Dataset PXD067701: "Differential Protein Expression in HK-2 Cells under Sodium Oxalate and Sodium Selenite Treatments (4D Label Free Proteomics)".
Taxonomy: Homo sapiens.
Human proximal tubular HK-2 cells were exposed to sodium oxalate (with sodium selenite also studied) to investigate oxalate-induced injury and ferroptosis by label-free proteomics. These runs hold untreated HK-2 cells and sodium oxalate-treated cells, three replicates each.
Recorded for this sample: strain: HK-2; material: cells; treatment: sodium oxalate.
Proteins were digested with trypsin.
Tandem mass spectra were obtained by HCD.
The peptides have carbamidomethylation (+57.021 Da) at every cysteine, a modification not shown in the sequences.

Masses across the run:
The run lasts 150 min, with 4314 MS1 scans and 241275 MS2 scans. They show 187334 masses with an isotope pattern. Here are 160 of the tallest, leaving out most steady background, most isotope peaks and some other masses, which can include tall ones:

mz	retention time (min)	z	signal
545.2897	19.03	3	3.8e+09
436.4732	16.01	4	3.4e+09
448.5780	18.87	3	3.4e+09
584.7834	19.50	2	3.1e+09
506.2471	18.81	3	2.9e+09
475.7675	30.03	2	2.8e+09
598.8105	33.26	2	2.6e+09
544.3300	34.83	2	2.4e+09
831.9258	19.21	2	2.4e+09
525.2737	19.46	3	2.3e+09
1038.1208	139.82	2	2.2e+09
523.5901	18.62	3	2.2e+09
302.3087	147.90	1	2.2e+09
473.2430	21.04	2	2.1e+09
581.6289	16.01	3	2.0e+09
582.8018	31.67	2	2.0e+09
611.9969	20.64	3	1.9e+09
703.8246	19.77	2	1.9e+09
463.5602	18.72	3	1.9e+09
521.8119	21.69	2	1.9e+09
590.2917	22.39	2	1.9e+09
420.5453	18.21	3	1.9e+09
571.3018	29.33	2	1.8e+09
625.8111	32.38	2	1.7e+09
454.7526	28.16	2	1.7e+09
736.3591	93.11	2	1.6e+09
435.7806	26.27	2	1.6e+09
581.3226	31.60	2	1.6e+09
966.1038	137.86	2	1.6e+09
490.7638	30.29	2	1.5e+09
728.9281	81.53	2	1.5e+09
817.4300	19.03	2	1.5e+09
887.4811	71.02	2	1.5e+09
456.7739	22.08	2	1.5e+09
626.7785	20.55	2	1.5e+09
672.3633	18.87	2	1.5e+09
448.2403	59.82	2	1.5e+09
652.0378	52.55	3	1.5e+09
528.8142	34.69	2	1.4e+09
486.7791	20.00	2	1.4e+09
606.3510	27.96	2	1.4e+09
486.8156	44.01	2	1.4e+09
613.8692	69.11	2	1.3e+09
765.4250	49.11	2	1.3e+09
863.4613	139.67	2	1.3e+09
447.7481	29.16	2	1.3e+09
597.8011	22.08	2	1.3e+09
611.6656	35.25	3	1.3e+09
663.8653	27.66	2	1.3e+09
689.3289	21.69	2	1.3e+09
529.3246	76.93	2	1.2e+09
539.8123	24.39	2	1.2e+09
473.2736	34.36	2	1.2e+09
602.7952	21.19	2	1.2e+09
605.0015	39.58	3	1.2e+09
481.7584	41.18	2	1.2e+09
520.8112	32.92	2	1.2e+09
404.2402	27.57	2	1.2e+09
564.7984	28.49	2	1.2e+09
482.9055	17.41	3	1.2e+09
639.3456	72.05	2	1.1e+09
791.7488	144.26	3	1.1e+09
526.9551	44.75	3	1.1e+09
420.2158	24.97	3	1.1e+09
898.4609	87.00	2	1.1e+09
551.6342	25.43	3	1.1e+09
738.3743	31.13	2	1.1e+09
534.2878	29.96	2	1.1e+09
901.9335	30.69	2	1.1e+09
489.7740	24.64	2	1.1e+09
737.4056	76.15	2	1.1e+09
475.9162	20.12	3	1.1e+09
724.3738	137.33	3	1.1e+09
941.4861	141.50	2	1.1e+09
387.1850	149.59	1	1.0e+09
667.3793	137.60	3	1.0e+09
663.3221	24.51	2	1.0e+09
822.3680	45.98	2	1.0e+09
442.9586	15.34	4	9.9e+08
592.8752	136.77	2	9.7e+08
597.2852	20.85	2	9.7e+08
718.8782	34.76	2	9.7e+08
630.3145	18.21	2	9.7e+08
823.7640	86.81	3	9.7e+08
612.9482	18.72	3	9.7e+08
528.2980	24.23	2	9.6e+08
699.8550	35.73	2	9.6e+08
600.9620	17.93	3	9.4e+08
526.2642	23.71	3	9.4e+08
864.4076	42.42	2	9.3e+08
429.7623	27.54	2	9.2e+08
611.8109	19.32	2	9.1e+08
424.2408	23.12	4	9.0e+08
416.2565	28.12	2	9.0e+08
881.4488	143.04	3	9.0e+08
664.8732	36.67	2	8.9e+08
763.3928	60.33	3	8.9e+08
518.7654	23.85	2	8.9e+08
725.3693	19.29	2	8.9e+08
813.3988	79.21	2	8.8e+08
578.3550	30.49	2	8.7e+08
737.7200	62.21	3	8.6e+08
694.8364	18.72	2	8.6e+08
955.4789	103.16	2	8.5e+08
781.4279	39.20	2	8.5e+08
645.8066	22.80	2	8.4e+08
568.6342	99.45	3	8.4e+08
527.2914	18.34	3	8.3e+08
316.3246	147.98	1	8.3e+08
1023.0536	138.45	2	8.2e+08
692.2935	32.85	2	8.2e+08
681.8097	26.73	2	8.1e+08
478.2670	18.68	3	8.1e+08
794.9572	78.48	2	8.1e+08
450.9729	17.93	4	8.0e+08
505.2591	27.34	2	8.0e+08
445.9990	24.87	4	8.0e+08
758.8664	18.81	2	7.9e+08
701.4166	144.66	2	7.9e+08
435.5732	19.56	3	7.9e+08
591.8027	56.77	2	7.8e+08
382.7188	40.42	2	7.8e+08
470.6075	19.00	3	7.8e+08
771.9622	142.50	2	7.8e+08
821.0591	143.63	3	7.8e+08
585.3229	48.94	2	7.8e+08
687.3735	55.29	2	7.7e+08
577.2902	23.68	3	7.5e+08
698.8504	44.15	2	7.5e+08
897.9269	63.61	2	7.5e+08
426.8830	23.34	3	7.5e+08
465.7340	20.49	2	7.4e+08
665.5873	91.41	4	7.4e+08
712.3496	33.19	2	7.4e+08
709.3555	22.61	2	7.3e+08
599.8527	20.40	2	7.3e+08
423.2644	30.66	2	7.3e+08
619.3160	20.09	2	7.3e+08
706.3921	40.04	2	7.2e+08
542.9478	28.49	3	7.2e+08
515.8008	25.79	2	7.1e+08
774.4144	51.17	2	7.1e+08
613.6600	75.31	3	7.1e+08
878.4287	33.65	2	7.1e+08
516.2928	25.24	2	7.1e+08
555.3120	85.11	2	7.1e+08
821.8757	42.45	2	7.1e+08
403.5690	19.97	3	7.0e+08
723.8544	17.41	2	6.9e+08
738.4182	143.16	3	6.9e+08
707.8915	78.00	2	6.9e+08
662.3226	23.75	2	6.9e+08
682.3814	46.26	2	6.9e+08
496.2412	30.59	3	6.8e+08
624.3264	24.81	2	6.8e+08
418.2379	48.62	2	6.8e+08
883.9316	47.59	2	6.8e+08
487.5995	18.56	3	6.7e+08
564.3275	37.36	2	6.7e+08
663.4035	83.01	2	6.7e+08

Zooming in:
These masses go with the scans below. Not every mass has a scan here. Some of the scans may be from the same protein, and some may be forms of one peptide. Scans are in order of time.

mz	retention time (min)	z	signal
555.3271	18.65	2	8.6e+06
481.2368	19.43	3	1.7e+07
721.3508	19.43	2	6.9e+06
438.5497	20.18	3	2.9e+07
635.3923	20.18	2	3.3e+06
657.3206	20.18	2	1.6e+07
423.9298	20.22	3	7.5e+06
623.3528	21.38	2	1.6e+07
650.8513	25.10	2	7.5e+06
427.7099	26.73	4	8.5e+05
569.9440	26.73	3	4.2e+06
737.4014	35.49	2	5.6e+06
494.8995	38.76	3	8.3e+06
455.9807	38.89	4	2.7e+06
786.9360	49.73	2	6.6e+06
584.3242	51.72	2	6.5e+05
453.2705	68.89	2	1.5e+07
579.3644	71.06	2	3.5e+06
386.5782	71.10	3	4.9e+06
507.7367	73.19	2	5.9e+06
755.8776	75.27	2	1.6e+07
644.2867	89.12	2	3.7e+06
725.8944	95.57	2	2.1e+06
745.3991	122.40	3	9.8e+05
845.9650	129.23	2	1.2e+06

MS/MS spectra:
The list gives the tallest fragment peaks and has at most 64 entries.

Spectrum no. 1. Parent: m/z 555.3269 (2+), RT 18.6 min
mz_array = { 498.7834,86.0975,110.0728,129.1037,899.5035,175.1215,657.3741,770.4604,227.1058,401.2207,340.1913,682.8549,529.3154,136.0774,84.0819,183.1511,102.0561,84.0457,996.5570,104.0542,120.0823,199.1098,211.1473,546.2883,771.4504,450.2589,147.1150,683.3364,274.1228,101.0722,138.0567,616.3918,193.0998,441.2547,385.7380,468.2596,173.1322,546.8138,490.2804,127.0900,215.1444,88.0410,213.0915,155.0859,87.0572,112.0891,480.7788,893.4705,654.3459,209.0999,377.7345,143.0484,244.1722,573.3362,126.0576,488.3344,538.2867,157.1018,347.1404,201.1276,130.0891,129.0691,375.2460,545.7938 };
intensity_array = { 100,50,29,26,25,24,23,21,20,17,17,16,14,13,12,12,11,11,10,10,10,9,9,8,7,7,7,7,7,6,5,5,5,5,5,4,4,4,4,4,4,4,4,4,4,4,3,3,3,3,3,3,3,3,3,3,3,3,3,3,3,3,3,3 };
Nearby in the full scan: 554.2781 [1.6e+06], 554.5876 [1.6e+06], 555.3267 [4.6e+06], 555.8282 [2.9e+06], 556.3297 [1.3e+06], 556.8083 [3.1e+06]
Best match: LPEIQKPER
Match confidence: 99%
Peaks accounted for: 84.0457 (immonium E-H2O), 84.0819 (immonium K-NH3), 86.0975 (immonium L/I), 101.0722 (immonium Q), 102.0561 (immonium E), 112.0891 (immonium R-NH3), 175.1215 (y1), 183.1511 (a2), 199.1098 (internal-PE-CO), 211.1473 (b2), 227.1058 (internal-PE), 340.1913 (b3), 385.7380 (y6(2+)), 401.2207 (y3), 441.2547 (y7-H2O(2+)), 450.2589 (y7(2+)), 498.7834 (y8(2+)), 529.3154 (y4), 546.8138 (parent-NH3(2+)), 657.3741 (y5), 770.4604 (y6), 899.5035 (y7), 996.5570 (y8)

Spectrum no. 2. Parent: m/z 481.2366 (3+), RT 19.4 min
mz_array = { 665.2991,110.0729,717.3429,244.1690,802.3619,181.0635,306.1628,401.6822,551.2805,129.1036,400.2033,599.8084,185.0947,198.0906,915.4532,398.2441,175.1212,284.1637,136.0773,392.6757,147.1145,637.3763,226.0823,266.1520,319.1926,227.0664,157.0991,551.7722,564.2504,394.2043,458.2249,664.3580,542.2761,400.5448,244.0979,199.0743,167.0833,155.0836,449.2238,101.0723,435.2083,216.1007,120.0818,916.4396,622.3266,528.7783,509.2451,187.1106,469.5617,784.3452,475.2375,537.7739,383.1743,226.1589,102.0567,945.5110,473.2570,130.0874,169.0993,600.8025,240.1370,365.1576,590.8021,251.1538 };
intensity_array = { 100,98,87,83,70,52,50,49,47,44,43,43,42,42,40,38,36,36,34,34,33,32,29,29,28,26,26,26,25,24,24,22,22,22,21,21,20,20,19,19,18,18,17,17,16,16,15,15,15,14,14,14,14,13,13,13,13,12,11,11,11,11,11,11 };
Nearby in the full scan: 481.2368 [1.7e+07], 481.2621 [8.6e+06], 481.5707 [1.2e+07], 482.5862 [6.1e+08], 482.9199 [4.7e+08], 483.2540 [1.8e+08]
Best match: QDPSVLHTEEMR
Match confidence: 99%
Peaks accounted for: 101.0723 (a1), 102.0567 (immonium E), 110.0729 (immonium H), 157.0991 (internal-PS-CO), 167.0833 (internal-PS-H2O), 169.0993 (internal-SV-H2O), 175.1212 (y1), 185.0947 (internal-PS), 187.1106 (internal-SV), 216.1007 (a2), 226.0823 (b2-H2O), 227.0664 (b2-NH3), 244.0979 (b2), 251.1538 (internal-LH), 266.1520 (internal-PSV-H2O), 284.1637 (internal-PSV), 306.1628 (y2), 392.6757 (y6-H2O(2+)), 400.2033 (y10(3+)), 401.6822 (y6(2+)), 435.2083 (y3), 449.2238 (y7-H2O(2+)), 458.2249 (y7(2+)), 475.2375 (parent-H2O(3+)), 509.2451 (b5-H2O), 542.2761 (y9-H2O(2+)), 551.2805 (y9(2+)), 564.2504 (y4), 590.8021 (y10-H2O(2+)), 599.8084 (y10(2+)), 622.3266 (b6-H2O), 665.2991 (y5), 784.3452 (y6-H2O), 802.3619 (y6), 915.4532 (y7)

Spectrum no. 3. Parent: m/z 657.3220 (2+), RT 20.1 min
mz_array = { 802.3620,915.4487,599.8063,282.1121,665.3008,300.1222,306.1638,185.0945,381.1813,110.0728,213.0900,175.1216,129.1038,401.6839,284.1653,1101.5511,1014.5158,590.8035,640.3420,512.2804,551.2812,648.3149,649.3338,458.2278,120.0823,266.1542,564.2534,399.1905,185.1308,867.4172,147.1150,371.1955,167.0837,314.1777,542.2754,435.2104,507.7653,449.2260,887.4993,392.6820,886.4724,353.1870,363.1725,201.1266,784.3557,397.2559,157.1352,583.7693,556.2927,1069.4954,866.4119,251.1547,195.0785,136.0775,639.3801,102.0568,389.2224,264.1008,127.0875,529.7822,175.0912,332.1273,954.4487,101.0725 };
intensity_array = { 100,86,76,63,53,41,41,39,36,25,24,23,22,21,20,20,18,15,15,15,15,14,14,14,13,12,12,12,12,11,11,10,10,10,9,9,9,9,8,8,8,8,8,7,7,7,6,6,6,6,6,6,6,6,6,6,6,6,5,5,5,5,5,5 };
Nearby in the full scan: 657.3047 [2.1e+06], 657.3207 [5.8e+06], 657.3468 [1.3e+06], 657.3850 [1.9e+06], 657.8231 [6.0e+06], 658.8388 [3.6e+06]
Compared with scan 2, the neutral mass is about 128.06 Da lighter. Shared peaks include that scan's y4, y5, y6, y6(2+), y7, y7(2+), y9(2+) and y10(2+).
Best match: DPSVLHTEEMR
Match confidence: 99%
Peaks accounted for: 102.0568 (immonium E), 110.0728 (immonium H), 175.1216 (y1), 185.0945 (a2), 195.0785 (b2-H2O), 213.0900 (b2), 251.1547 (internal-LH), 266.1542 (internal-PSV-H2O), 282.1121 (b3-H2O), 284.1653 (internal-PSV), 300.1222 (b3), 306.1638 (y2), 371.1955 (a4), 381.1813 (b4-H2O), 392.6820 (y6-H2O(2+)), 399.1905 (b4), 401.6839 (y6(2+)), 435.2104 (y3), 449.2260 (y7-H2O(2+)), 458.2278 (y7(2+)), 507.7653 (y8(2+)), 512.2804 (b5), 542.2754 (y9-H2O(2+)), 551.2812 (y9(2+)), 564.2534 (y4), 590.8035 (y10-H2O(2+)), 599.8063 (y10(2+)), 648.3149 (parent-H2O(2+)), 649.3338 (b6), 665.3008 (y5), 784.3557 (y6-H2O), 802.3620 (y6), 915.4487 (y7), 1014.5158 (y8), 1101.5511 (y9)

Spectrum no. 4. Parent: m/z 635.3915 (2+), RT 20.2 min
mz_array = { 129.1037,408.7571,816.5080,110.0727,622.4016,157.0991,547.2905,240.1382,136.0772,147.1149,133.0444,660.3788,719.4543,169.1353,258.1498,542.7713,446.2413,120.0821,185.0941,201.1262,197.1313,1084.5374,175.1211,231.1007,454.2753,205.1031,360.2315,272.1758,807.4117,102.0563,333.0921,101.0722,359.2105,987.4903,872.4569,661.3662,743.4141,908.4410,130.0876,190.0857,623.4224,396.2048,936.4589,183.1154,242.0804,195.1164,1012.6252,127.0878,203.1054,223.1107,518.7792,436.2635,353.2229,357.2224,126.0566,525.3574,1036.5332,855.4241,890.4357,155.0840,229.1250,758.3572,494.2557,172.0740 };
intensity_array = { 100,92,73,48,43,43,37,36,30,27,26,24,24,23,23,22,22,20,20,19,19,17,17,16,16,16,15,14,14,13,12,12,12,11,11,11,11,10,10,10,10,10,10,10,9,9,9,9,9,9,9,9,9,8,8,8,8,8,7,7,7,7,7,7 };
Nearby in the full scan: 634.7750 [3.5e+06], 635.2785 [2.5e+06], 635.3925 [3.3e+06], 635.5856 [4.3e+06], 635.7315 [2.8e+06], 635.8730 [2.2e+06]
Best match: EKPVPPPPPIAK
Match confidence: 90%
Peaks accounted for: 102.0563 (a1), 129.1037 (y1-H2O), 130.0876 (y1-NH3), 147.1149 (y1), 201.1262 (y2-NH3), 240.1382 (b2-H2O), 258.1498 (b2), 360.2315 (y7(2+)), 408.7571 (y8(2+)), 436.2635 (b4-H2O), 454.2753 (b4), 622.4016 (y6), 719.4543 (y7), 816.5080 (y8), 1012.6252 (y10)

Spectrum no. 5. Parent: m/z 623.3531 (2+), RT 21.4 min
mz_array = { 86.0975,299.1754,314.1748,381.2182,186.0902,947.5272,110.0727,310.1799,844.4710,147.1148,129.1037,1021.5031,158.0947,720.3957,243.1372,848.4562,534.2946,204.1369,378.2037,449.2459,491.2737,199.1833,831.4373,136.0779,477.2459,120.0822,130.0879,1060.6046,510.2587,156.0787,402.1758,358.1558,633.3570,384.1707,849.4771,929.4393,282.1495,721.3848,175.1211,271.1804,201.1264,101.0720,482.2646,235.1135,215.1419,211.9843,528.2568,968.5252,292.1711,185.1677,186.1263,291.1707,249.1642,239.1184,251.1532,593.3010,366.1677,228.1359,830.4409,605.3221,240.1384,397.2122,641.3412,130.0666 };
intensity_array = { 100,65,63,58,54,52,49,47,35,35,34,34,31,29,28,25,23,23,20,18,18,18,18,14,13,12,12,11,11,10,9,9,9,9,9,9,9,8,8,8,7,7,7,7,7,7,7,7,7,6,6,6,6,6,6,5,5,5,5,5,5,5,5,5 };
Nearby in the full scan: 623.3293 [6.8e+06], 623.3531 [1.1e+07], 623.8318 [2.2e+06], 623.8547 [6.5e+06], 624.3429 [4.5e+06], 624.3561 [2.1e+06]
Best match: NAIVQSVGVSSGK
Match confidence: 99%
Peaks accounted for: 86.0975 (immonium L/I), 101.0720 (immonium Q), 129.1037 (y1-H2O), 130.0879 (y1-NH3), 147.1148 (y1), 158.0947 (a2), 186.0902 (b2), 186.1263 (y2-H2O), 204.1369 (y2), 228.1359 (internal-VQ), 271.1804 (a3), 282.1495 (b3-NH3), 291.1707 (y3), 299.1754 (b3), 378.2037 (y4), 381.2182 (b4-NH3), 534.2946 (y6), 633.3570 (y7), 720.3957 (y8), 830.4409 (y9-H2O), 831.4373 (y9-NH3), 848.4562 (y9), 947.5272 (y10), 1060.6046 (y11)

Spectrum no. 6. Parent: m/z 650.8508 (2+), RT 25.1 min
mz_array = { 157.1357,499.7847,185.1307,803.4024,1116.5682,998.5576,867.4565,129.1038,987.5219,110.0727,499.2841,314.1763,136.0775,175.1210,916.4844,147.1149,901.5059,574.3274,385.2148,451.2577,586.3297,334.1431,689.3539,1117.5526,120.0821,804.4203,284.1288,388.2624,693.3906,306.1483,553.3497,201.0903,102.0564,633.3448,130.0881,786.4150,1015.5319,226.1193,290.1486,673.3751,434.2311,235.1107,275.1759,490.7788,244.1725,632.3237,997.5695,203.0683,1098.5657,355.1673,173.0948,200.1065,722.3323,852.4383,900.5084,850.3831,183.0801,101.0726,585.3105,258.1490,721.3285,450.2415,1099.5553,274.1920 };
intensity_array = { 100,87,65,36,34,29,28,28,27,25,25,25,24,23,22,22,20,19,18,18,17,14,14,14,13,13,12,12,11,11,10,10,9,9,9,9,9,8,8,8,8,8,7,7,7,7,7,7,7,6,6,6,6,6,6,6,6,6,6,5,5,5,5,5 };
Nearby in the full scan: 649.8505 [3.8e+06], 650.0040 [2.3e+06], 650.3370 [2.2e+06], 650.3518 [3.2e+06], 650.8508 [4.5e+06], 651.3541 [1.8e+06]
Best match: AIEALNDGELQK
Match confidence: 99%
Peaks accounted for: 101.0726 (immonium Q), 102.0564 (immonium E), 129.1038 (y1-H2O), 130.0881 (y1-NH3), 147.1149 (y1), 157.1357 (a2), 173.0948 (internal-EA-CO), 183.0801 (internal-EA-H2O), 185.1307 (b2), 201.0903 (internal-EA), 258.1490 (y2-NH3), 275.1759 (y2), 314.1763 (b3), 385.2148 (b4), 388.2624 (y3), 574.3274 (y5), 689.3539 (y6), 803.4024 (y7), 916.4844 (y8), 987.5219 (y9), 1098.5657 (y10-H2O), 1099.5553 (y10-NH3), 1116.5682 (y10)

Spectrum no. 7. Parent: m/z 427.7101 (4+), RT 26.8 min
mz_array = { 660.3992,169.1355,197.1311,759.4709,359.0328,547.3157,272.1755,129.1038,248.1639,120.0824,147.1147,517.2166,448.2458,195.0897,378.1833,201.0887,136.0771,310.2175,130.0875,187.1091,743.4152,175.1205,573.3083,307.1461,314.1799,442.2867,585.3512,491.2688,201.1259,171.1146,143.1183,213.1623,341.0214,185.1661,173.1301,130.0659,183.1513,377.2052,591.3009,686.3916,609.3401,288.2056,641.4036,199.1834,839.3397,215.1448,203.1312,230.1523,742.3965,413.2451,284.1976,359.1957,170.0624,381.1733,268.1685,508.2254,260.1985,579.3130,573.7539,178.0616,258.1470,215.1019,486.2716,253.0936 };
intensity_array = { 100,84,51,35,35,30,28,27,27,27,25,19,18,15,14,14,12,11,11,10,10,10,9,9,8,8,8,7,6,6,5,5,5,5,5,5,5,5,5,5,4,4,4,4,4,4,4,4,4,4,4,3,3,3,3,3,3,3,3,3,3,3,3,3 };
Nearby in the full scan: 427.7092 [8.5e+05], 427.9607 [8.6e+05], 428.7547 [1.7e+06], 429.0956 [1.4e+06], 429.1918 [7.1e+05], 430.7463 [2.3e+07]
Best match: GHWEEAAHDLALACK
Match confidence: 90%
Peaks accounted for: 129.1038 (y1-H2O), 130.0875 (y1-NH3), 147.1147 (y1), 195.0897 (b2), 307.1461 (y2), 378.1833 (y3), 381.1733 (b3), 491.2688 (y4), 517.2166 (b9(2+)), 573.7539 (b10(2+)), 591.3009 (y11-NH3(2+))

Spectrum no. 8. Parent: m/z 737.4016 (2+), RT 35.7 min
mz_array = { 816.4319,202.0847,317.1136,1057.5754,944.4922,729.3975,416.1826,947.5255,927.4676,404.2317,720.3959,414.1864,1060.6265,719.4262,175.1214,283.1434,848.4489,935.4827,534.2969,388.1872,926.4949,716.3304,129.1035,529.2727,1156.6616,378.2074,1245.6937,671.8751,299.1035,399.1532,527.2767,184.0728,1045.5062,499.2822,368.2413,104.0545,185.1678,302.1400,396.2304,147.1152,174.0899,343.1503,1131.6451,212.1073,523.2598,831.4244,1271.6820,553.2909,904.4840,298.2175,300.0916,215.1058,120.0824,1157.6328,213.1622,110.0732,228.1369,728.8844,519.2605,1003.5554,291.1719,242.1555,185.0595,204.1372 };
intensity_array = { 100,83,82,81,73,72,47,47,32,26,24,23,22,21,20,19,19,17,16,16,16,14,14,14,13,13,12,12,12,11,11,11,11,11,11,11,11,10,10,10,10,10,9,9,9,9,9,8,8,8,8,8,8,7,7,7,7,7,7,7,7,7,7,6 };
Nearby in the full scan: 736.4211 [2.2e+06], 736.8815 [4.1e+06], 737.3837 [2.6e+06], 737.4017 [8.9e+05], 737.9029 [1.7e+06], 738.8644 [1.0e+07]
Against scan 5, this peptide measures about 228.10 Da heavier. The peaks in common include that scan's y2, y3, y4, y6, y8, y9, y10 and y11. Shifted by that mass: that scan's b2 to 414.1864 (b4 here), b3 to 527.2767 (b5 here).
Best match: MPNAIVQSVGVSSGK
Match confidence: 99%
Peaks accounted for: 104.0545 (immonium M), 129.1035 (y1-H2O), 147.1152 (y1), 204.1372 (y2), 291.1719 (y3), 343.1503 (b3), 378.2074 (y4), 414.1864 (b4), 527.2767 (b5), 534.2969 (y6), 671.8751 (y14(2+)), 720.3959 (y8), 728.8844 (parent-NH3(2+)), 831.4244 (y9-NH3), 848.4489 (y9), 947.5255 (y10), 1060.6265 (y11), 1131.6451 (y12), 1245.6937 (y13)

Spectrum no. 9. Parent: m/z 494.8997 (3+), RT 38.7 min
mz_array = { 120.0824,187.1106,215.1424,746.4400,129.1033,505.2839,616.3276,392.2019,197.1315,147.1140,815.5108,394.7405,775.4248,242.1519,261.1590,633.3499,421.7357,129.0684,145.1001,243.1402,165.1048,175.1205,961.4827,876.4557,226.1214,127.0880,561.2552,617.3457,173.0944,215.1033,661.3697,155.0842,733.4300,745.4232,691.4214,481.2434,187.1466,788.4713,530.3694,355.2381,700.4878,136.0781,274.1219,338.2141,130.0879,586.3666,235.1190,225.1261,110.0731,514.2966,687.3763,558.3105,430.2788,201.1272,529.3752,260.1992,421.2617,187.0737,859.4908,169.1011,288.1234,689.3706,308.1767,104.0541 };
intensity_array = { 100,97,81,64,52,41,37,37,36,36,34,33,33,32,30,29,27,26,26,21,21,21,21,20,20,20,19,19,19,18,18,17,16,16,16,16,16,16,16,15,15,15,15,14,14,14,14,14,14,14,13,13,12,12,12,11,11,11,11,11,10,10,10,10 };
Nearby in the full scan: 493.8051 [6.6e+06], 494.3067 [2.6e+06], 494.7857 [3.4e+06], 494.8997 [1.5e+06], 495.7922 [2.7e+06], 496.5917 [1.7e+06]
Best match: DVFCGSQMHFVR
Match confidence: 80%
Peaks accounted for: 104.0541 (immonium M), 110.0731 (immonium H), 120.0824 (immonium F), 175.1205 (y1), 187.1106 (a2), 215.1033 (b2), 421.2617 (y3), 481.2434 (y8(2+)), 558.3105 (y4), 561.2552 (y9(2+)), 689.3706 (y5), 961.4827 (y8)

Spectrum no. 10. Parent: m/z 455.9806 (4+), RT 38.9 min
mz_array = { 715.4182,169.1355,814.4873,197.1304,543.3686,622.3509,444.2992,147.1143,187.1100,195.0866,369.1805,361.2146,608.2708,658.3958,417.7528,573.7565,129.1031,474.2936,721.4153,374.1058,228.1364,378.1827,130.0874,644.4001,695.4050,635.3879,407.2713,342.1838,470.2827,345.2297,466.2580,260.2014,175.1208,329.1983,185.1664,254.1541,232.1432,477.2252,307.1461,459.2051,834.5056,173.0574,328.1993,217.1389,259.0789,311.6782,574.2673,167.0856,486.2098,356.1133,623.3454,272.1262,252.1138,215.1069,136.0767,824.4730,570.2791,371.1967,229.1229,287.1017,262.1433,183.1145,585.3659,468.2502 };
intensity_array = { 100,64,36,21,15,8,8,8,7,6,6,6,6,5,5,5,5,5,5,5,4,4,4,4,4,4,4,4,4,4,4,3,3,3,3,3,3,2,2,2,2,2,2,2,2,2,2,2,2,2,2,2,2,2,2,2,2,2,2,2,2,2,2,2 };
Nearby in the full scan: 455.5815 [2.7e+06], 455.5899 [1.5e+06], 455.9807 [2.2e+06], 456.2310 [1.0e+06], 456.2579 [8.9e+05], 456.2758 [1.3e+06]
Best match: no peptide assigned

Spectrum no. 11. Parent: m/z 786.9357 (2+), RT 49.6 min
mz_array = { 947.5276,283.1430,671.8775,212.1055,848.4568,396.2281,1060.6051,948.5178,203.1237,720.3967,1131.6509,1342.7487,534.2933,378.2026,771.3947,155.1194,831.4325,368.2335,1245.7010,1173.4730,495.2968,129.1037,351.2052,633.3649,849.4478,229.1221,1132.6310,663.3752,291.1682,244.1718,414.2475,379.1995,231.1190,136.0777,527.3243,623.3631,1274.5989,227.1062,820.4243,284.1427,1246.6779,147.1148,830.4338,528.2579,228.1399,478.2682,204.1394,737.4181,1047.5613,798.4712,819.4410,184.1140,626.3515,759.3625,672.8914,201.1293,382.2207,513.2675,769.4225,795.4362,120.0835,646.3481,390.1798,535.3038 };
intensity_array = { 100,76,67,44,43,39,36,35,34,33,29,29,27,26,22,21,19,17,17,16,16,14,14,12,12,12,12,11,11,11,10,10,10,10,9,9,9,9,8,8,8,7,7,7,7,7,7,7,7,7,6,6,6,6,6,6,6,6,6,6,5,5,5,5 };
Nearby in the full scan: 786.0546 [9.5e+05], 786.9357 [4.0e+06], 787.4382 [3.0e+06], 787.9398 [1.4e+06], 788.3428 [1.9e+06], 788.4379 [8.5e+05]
Compared with scan 8, the neutral mass is about 99.07 Da heavier. Shared peaks include that scan's y6, y8, y9, y10, y11, y12, y13 and y14(2+).
Best match: VMPNAIVQSVGVSSGK
Match confidence: 99%
Peaks accounted for: 129.1037 (y1-H2O), 147.1148 (y1), 203.1237 (a2), 204.1394 (y2), 212.1055 (internal-PN), 231.1190 (b2), 283.1430 (internal-PNA), 291.1682 (y3), 378.2026 (y4), 396.2281 (internal-PNAI), 495.2968 (internal-PNAIV), 534.2933 (y6), 623.3631 (internal-PNAIVQ), 633.3649 (y7), 671.8775 (y14(2+)), 720.3967 (y8), 831.4325 (y9-NH3), 848.4568 (y9), 947.5276 (y10), 1060.6051 (y11), 1131.6509 (y12), 1245.7010 (y13), 1342.7487 (y14)

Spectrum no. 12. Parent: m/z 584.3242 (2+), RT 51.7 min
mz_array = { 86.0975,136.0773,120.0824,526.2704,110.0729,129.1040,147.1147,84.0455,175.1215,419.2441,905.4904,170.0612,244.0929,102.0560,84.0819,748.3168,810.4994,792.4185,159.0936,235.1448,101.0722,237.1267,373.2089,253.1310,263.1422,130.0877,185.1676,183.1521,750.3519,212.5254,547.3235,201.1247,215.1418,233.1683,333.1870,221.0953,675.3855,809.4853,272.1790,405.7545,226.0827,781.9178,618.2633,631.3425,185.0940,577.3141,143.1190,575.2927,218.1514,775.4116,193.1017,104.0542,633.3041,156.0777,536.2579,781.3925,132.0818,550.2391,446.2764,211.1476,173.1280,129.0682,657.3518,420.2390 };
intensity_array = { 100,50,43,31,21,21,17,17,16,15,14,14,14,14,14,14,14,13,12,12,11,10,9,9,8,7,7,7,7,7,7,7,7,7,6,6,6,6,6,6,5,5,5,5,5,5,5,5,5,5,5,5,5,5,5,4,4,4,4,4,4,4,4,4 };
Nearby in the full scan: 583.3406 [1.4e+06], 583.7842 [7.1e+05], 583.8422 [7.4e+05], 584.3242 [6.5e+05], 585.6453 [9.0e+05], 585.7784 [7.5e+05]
Best match: YVISQMLSAR
Match confidence: 75%
Peaks accounted for: 84.0455 (immonium Q-NH3), 86.0975 (immonium L/I), 101.0722 (immonium Q), 104.0542 (immonium M), 136.0773 (immonium Y), 175.1215 (y1), 235.1448 (a2), 263.1422 (b2), 333.1870 (y3), 446.2764 (y4), 577.3141 (y5), 792.4185 (y7), 905.4904 (y8)

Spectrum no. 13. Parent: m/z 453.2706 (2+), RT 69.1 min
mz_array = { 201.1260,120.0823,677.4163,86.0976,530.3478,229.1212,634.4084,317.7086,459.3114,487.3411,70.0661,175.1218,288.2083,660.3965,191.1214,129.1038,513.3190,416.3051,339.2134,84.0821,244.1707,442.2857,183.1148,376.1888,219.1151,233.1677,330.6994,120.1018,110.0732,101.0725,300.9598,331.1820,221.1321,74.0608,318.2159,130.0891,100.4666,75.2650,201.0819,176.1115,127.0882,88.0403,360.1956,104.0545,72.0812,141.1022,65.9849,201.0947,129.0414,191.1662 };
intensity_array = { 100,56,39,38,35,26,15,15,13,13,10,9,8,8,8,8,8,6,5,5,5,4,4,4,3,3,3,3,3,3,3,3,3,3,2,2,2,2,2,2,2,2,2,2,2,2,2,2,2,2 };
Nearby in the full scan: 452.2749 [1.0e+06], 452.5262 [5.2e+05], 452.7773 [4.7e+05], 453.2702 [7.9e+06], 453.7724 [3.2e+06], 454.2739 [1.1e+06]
Best match: VEFNIRK
Match confidence: 55%
Peaks accounted for: 72.0812 (immonium V), 84.0821 (immonium K-NH3), 86.0976 (immonium L/I), 120.0823 (immonium F), 129.1038 (y1-H2O), 130.0891 (y1-NH3), 201.1260 (a2), 229.1212 (b2), 330.6994 (y5-NH3(2+)), 339.2134 (y5(2+)), 376.1888 (b3), 416.3051 (y3), 513.3190 (y4-NH3), 530.3478 (y4), 660.3965 (y5-NH3), 677.4163 (y5)

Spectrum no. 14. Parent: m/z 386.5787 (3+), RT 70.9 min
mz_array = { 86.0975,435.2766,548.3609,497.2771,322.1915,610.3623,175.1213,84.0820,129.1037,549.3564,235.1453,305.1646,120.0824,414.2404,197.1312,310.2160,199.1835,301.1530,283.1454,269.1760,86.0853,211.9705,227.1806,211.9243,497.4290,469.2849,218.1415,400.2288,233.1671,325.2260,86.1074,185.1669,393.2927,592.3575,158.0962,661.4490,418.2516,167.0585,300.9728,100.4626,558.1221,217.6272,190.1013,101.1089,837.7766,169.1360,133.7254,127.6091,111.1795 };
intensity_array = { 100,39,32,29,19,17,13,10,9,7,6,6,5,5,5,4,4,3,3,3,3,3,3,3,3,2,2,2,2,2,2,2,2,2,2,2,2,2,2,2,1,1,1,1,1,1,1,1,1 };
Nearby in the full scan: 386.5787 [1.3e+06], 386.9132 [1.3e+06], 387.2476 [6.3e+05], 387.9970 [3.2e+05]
Best match: DGKPVILLFR
Match confidence: 99%
Peaks accounted for: 84.0820 (immonium K-NH3), 86.0975 (immonium L/I), 101.1089 (immonium K), 120.0824 (immonium F), 158.0962 (y1-NH3), 169.1360 (internal-PV-CO), 175.1213 (y1), 197.1312 (internal-PV), 218.1415 (y3(2+)), 283.1454 (b3-H2O), 301.1530 (b3), 305.1646 (y2-NH3), 310.2160 (internal-PVI), 322.1915 (y2), 325.2260 (internal-KPV), 418.2516 (y3-NH3), 435.2766 (y3), 469.2849 (a5), 497.2771 (b5), 548.3609 (y4), 592.3575 (b6-H2O), 610.3623 (b6), 661.4490 (y5)

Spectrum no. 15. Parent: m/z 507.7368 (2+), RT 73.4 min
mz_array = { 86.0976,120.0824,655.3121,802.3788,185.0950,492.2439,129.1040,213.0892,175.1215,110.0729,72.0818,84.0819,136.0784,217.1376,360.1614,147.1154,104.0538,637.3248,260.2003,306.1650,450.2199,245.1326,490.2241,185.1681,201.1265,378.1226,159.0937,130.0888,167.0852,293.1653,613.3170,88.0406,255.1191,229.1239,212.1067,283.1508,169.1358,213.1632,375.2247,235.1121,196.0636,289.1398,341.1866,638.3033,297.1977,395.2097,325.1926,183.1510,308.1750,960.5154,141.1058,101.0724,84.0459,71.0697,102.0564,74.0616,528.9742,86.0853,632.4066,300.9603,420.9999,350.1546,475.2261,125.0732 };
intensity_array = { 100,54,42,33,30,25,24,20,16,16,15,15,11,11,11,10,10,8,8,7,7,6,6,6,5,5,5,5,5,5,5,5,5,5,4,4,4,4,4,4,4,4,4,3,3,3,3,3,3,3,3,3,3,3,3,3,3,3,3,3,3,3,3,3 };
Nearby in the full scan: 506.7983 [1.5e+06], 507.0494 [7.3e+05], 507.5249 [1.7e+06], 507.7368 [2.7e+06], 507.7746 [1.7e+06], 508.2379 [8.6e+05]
Best match: DPFYWMR
Match confidence: 99%
Peaks accounted for: 88.0406 (a1), 104.0538 (immonium M), 120.0824 (immonium F), 136.0784 (immonium Y), 159.0937 (immonium W), 175.1215 (y1), 185.0950 (a2), 213.0892 (b2), 217.1376 (internal-PF-CO), 245.1326 (internal-PF), 289.1398 (y2-NH3), 306.1650 (y2), 350.1546 (internal-YW), 360.1614 (b3), 450.2199 (y6(2+)), 492.2439 (y3), 655.3121 (y4), 802.3788 (y5)

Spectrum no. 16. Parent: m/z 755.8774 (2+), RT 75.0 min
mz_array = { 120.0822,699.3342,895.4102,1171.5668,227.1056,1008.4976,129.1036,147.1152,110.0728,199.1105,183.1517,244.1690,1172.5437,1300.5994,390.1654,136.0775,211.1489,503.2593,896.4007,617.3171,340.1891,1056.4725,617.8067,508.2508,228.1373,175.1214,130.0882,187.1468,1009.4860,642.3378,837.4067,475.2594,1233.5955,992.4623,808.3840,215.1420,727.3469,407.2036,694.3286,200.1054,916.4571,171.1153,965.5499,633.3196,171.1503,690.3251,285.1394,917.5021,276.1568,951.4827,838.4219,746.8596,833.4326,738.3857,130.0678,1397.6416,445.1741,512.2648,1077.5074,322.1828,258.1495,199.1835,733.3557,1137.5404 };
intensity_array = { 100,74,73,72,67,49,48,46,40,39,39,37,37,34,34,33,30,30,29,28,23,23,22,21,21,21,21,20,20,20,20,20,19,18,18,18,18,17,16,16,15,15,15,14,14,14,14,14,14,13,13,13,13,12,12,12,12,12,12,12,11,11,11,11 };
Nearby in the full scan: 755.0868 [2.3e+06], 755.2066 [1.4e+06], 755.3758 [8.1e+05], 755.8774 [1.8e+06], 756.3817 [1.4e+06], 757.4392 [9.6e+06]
Best match: LPEYLSNWTMEK
Match confidence: 99%
Peaks accounted for: 129.1036 (y1-H2O), 130.0882 (y1-NH3), 136.0775 (immonium Y), 147.1152 (y1), 183.1517 (a2), 211.1489 (b2), 258.1495 (y2-H2O), 276.1568 (y2), 322.1828 (b3-H2O), 340.1891 (b3), 390.1654 (y3-NH3), 407.2036 (y3), 475.2594 (a4), 503.2593 (b4), 508.2508 (y4), 690.3251 (y11-H2O(2+)), 694.3286 (y5), 699.3342 (y11(2+)), 746.8596 (parent-H2O(2+)), 808.3840 (y6), 895.4102 (y7), 1008.4976 (y8), 1171.5668 (y9), 1300.5994 (y10), 1397.6416 (y11)

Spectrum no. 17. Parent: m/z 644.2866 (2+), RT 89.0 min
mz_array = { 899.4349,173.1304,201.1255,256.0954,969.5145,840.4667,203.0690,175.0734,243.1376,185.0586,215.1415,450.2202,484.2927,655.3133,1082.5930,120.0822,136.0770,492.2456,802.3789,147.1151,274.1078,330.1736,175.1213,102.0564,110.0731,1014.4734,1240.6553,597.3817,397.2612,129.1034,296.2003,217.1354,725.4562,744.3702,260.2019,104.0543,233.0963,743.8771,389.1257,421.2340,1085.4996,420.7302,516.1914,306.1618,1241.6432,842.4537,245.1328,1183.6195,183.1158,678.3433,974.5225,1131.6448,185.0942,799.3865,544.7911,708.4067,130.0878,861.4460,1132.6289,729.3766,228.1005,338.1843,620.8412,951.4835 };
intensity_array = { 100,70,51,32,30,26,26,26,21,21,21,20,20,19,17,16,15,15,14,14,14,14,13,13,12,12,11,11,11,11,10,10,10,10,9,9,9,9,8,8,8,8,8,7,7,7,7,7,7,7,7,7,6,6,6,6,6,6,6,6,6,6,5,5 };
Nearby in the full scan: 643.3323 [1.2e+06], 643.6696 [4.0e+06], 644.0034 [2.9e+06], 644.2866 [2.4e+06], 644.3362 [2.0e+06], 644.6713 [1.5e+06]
Relative to scan 15, the neutral mass is about 273.10 Da heavier. The peaks in common include scan 15's y1, y2, y3, y4, y5 and y6(2+).
Best match: DSADPFYWMR
Match confidence: 99%
Peaks accounted for: 104.0543 (immonium M), 120.0822 (immonium F), 136.0770 (immonium Y), 175.0734 (a2), 175.1213 (y1), 185.0586 (b2-H2O), 203.0690 (b2), 256.0954 (b3-H2O), 274.1078 (b3), 306.1618 (y2), 450.2202 (y6(2+)), 492.2456 (y3), 655.3133 (y4), 802.3789 (y5), 899.4349 (y6), 1014.4734 (y7), 1085.4996 (y8)

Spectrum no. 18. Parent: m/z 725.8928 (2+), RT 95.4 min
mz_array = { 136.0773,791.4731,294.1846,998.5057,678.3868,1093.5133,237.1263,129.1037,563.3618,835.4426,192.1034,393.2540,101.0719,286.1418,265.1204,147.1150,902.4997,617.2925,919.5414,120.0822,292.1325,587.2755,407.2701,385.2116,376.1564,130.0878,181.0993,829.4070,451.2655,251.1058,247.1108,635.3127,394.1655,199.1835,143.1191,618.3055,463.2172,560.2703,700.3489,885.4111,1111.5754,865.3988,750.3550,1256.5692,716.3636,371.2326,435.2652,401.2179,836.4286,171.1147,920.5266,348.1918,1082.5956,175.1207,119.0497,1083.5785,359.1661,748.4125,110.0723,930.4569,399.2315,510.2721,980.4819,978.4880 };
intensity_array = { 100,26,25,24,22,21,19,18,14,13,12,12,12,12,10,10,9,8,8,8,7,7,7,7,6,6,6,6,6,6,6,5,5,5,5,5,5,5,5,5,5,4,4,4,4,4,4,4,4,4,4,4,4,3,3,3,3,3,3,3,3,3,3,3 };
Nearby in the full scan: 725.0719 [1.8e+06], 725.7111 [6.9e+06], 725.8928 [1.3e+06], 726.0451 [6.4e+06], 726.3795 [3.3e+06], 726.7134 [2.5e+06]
Best match: EPLIYSLSFPER
Match confidence: 95%
Peaks accounted for: 120.0822 (immonium F), 136.0773 (immonium Y), 175.1207 (y1), 401.2179 (y3), 435.2652 (b4-H2O), 618.3055 (y5-NH3), 635.3127 (y5), 748.4125 (y6), 835.4426 (y7), 980.4819 (y8-H2O), 998.5057 (y8), 1111.5754 (y9)

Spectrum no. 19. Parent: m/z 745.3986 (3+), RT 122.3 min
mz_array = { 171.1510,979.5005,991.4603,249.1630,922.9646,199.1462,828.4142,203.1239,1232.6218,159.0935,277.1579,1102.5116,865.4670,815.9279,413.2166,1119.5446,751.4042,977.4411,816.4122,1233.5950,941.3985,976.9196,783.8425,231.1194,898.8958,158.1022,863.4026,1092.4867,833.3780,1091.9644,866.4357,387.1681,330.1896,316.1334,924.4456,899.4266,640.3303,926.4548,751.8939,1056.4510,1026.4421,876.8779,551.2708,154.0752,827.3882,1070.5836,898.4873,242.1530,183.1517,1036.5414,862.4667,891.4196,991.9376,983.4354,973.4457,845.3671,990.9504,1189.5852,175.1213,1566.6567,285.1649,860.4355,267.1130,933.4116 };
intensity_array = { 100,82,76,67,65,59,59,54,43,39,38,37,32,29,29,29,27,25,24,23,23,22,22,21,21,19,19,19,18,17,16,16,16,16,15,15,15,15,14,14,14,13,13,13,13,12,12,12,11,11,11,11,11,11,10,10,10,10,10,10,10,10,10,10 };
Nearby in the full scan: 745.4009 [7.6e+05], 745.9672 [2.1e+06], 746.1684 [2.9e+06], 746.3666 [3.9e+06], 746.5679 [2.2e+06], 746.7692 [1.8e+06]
Best match: YLIDVEGVRPDDAIELFNR
Match confidence: 90%
Peaks accounted for: 175.1213 (y1), 249.1630 (a2), 277.1579 (b2), 751.4042 (y13(2+)), 815.9279 (y14(2+)), 862.4667 (y7), 865.4670 (y15(2+)), 922.9646 (y16(2+)), 979.5005 (y17(2+)), 1189.5852 (y10)

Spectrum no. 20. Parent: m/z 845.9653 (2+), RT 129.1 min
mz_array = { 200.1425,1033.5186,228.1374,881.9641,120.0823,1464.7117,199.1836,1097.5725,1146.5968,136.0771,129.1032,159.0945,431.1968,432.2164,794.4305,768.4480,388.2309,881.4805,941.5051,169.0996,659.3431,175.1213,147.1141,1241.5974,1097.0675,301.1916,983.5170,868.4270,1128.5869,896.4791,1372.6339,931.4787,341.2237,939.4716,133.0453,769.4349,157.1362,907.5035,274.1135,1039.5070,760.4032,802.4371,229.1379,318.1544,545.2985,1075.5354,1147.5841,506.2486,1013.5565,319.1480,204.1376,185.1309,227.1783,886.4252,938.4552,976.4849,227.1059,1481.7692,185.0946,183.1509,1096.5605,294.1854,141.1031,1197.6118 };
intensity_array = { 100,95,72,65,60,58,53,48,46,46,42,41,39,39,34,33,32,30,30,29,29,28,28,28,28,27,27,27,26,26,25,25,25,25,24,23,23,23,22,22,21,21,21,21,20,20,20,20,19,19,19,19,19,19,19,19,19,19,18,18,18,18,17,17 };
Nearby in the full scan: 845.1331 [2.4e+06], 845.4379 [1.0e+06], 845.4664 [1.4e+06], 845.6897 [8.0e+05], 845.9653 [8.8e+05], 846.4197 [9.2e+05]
Best match: IIGGGFLGSELACALGR
Match confidence: 99%
Peaks accounted for: 120.0823 (immonium F), 175.1213 (y1), 199.1836 (a2), 227.1783 (b2), 341.2237 (b4), 545.2985 (b6), 760.4032 (y7), 802.4371 (b9), 931.4787 (b10), 976.4849 (y9), 1033.5186 (y10), 1128.5869 (y11-H2O), 1146.5968 (y11), 1464.7117 (y15)

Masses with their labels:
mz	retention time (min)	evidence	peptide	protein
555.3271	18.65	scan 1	LPEIQKPER	SEC61A1 (or a close relative)
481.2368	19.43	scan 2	QDPSVLHTEEMR	ST13 (or a close relative)
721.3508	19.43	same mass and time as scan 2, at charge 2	QDPSVLHTEEMR	ST13 (or a close relative)
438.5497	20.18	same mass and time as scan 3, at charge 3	DPSVLHTEEMR	ST13 (or a close relative)
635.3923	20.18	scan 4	EKPVPPPPPIAK	CD2AP
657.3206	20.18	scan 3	DPSVLHTEEMR	ST13 (or a close relative)
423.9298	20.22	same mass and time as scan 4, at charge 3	EKPVPPPPPIAK	CD2AP
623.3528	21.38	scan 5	NAIVQSVGVSSGK	AIFM1
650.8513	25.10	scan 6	AIEALNDGELQK	ST13 (or a close relative)
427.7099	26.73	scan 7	GHWEEAAHDLALACK	ST13 (or a close relative)
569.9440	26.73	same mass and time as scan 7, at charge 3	GHWEEAAHDLALACK	ST13 (or a close relative)
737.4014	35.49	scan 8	MPNAIVQSVGVSSGK	AIFM1
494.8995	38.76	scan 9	DVFCGSQMHFVR (uncertain)	G6PD, if the peptide is right
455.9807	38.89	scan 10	unlabelled	-
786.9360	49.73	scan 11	VMPNAIVQSVGVSSGK	AIFM1
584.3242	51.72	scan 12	YVISQMLSAR (uncertain)	SEC61A1, if the peptide is right
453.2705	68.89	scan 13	VEFNIRK (uncertain)	-
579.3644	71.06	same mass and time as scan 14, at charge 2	DGKPVILLFR	AAAS
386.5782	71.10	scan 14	DGKPVILLFR	AAAS
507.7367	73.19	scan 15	DPFYWMR	SEC61A1 (or a close relative)
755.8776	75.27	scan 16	LPEYLSNWTMEK	AIFM1
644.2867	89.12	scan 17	DSADPFYWMR	SEC61A1 (or a close relative)
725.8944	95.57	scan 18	EPLIYSLSFPER	AAAS
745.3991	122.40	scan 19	YLIDVEGVRPDDAIELFNR	DUSP11
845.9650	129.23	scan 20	IIGGGFLGSELACALGR	AIFM1

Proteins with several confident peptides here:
- Scans 1, 15 and 17: 3 peptides of Protein transport protein Sec61 subunit alpha isoform 1 (SEC61A1, P61619). These scans cover residues 16-24 and 57-66 of its 476 residues. Each could also come from a close relative. Scan 12 may belong here too.
- Scans 2, 3, 6 and 7: 4 peptides of Hsc70-interacting protein (ST13, P50502). These scans cover residues 18-29, 121-132 and 196-210 of its 369 residues. Each could also come from a close relative.
- Scans 5, 8, 11, 16 and 20: 5 peptides of Apoptosis-inducing factor 1, mitochondrial (AIFM1, O95831). These scans cover residues 305-321, 344-355 and 363-378 of its 613 residues.
- Scans 14 and 18: 2 peptides of Aladin (AAAS, Q9NRG9). These scans cover residues 350-361 and 423-432 of its 546 residues.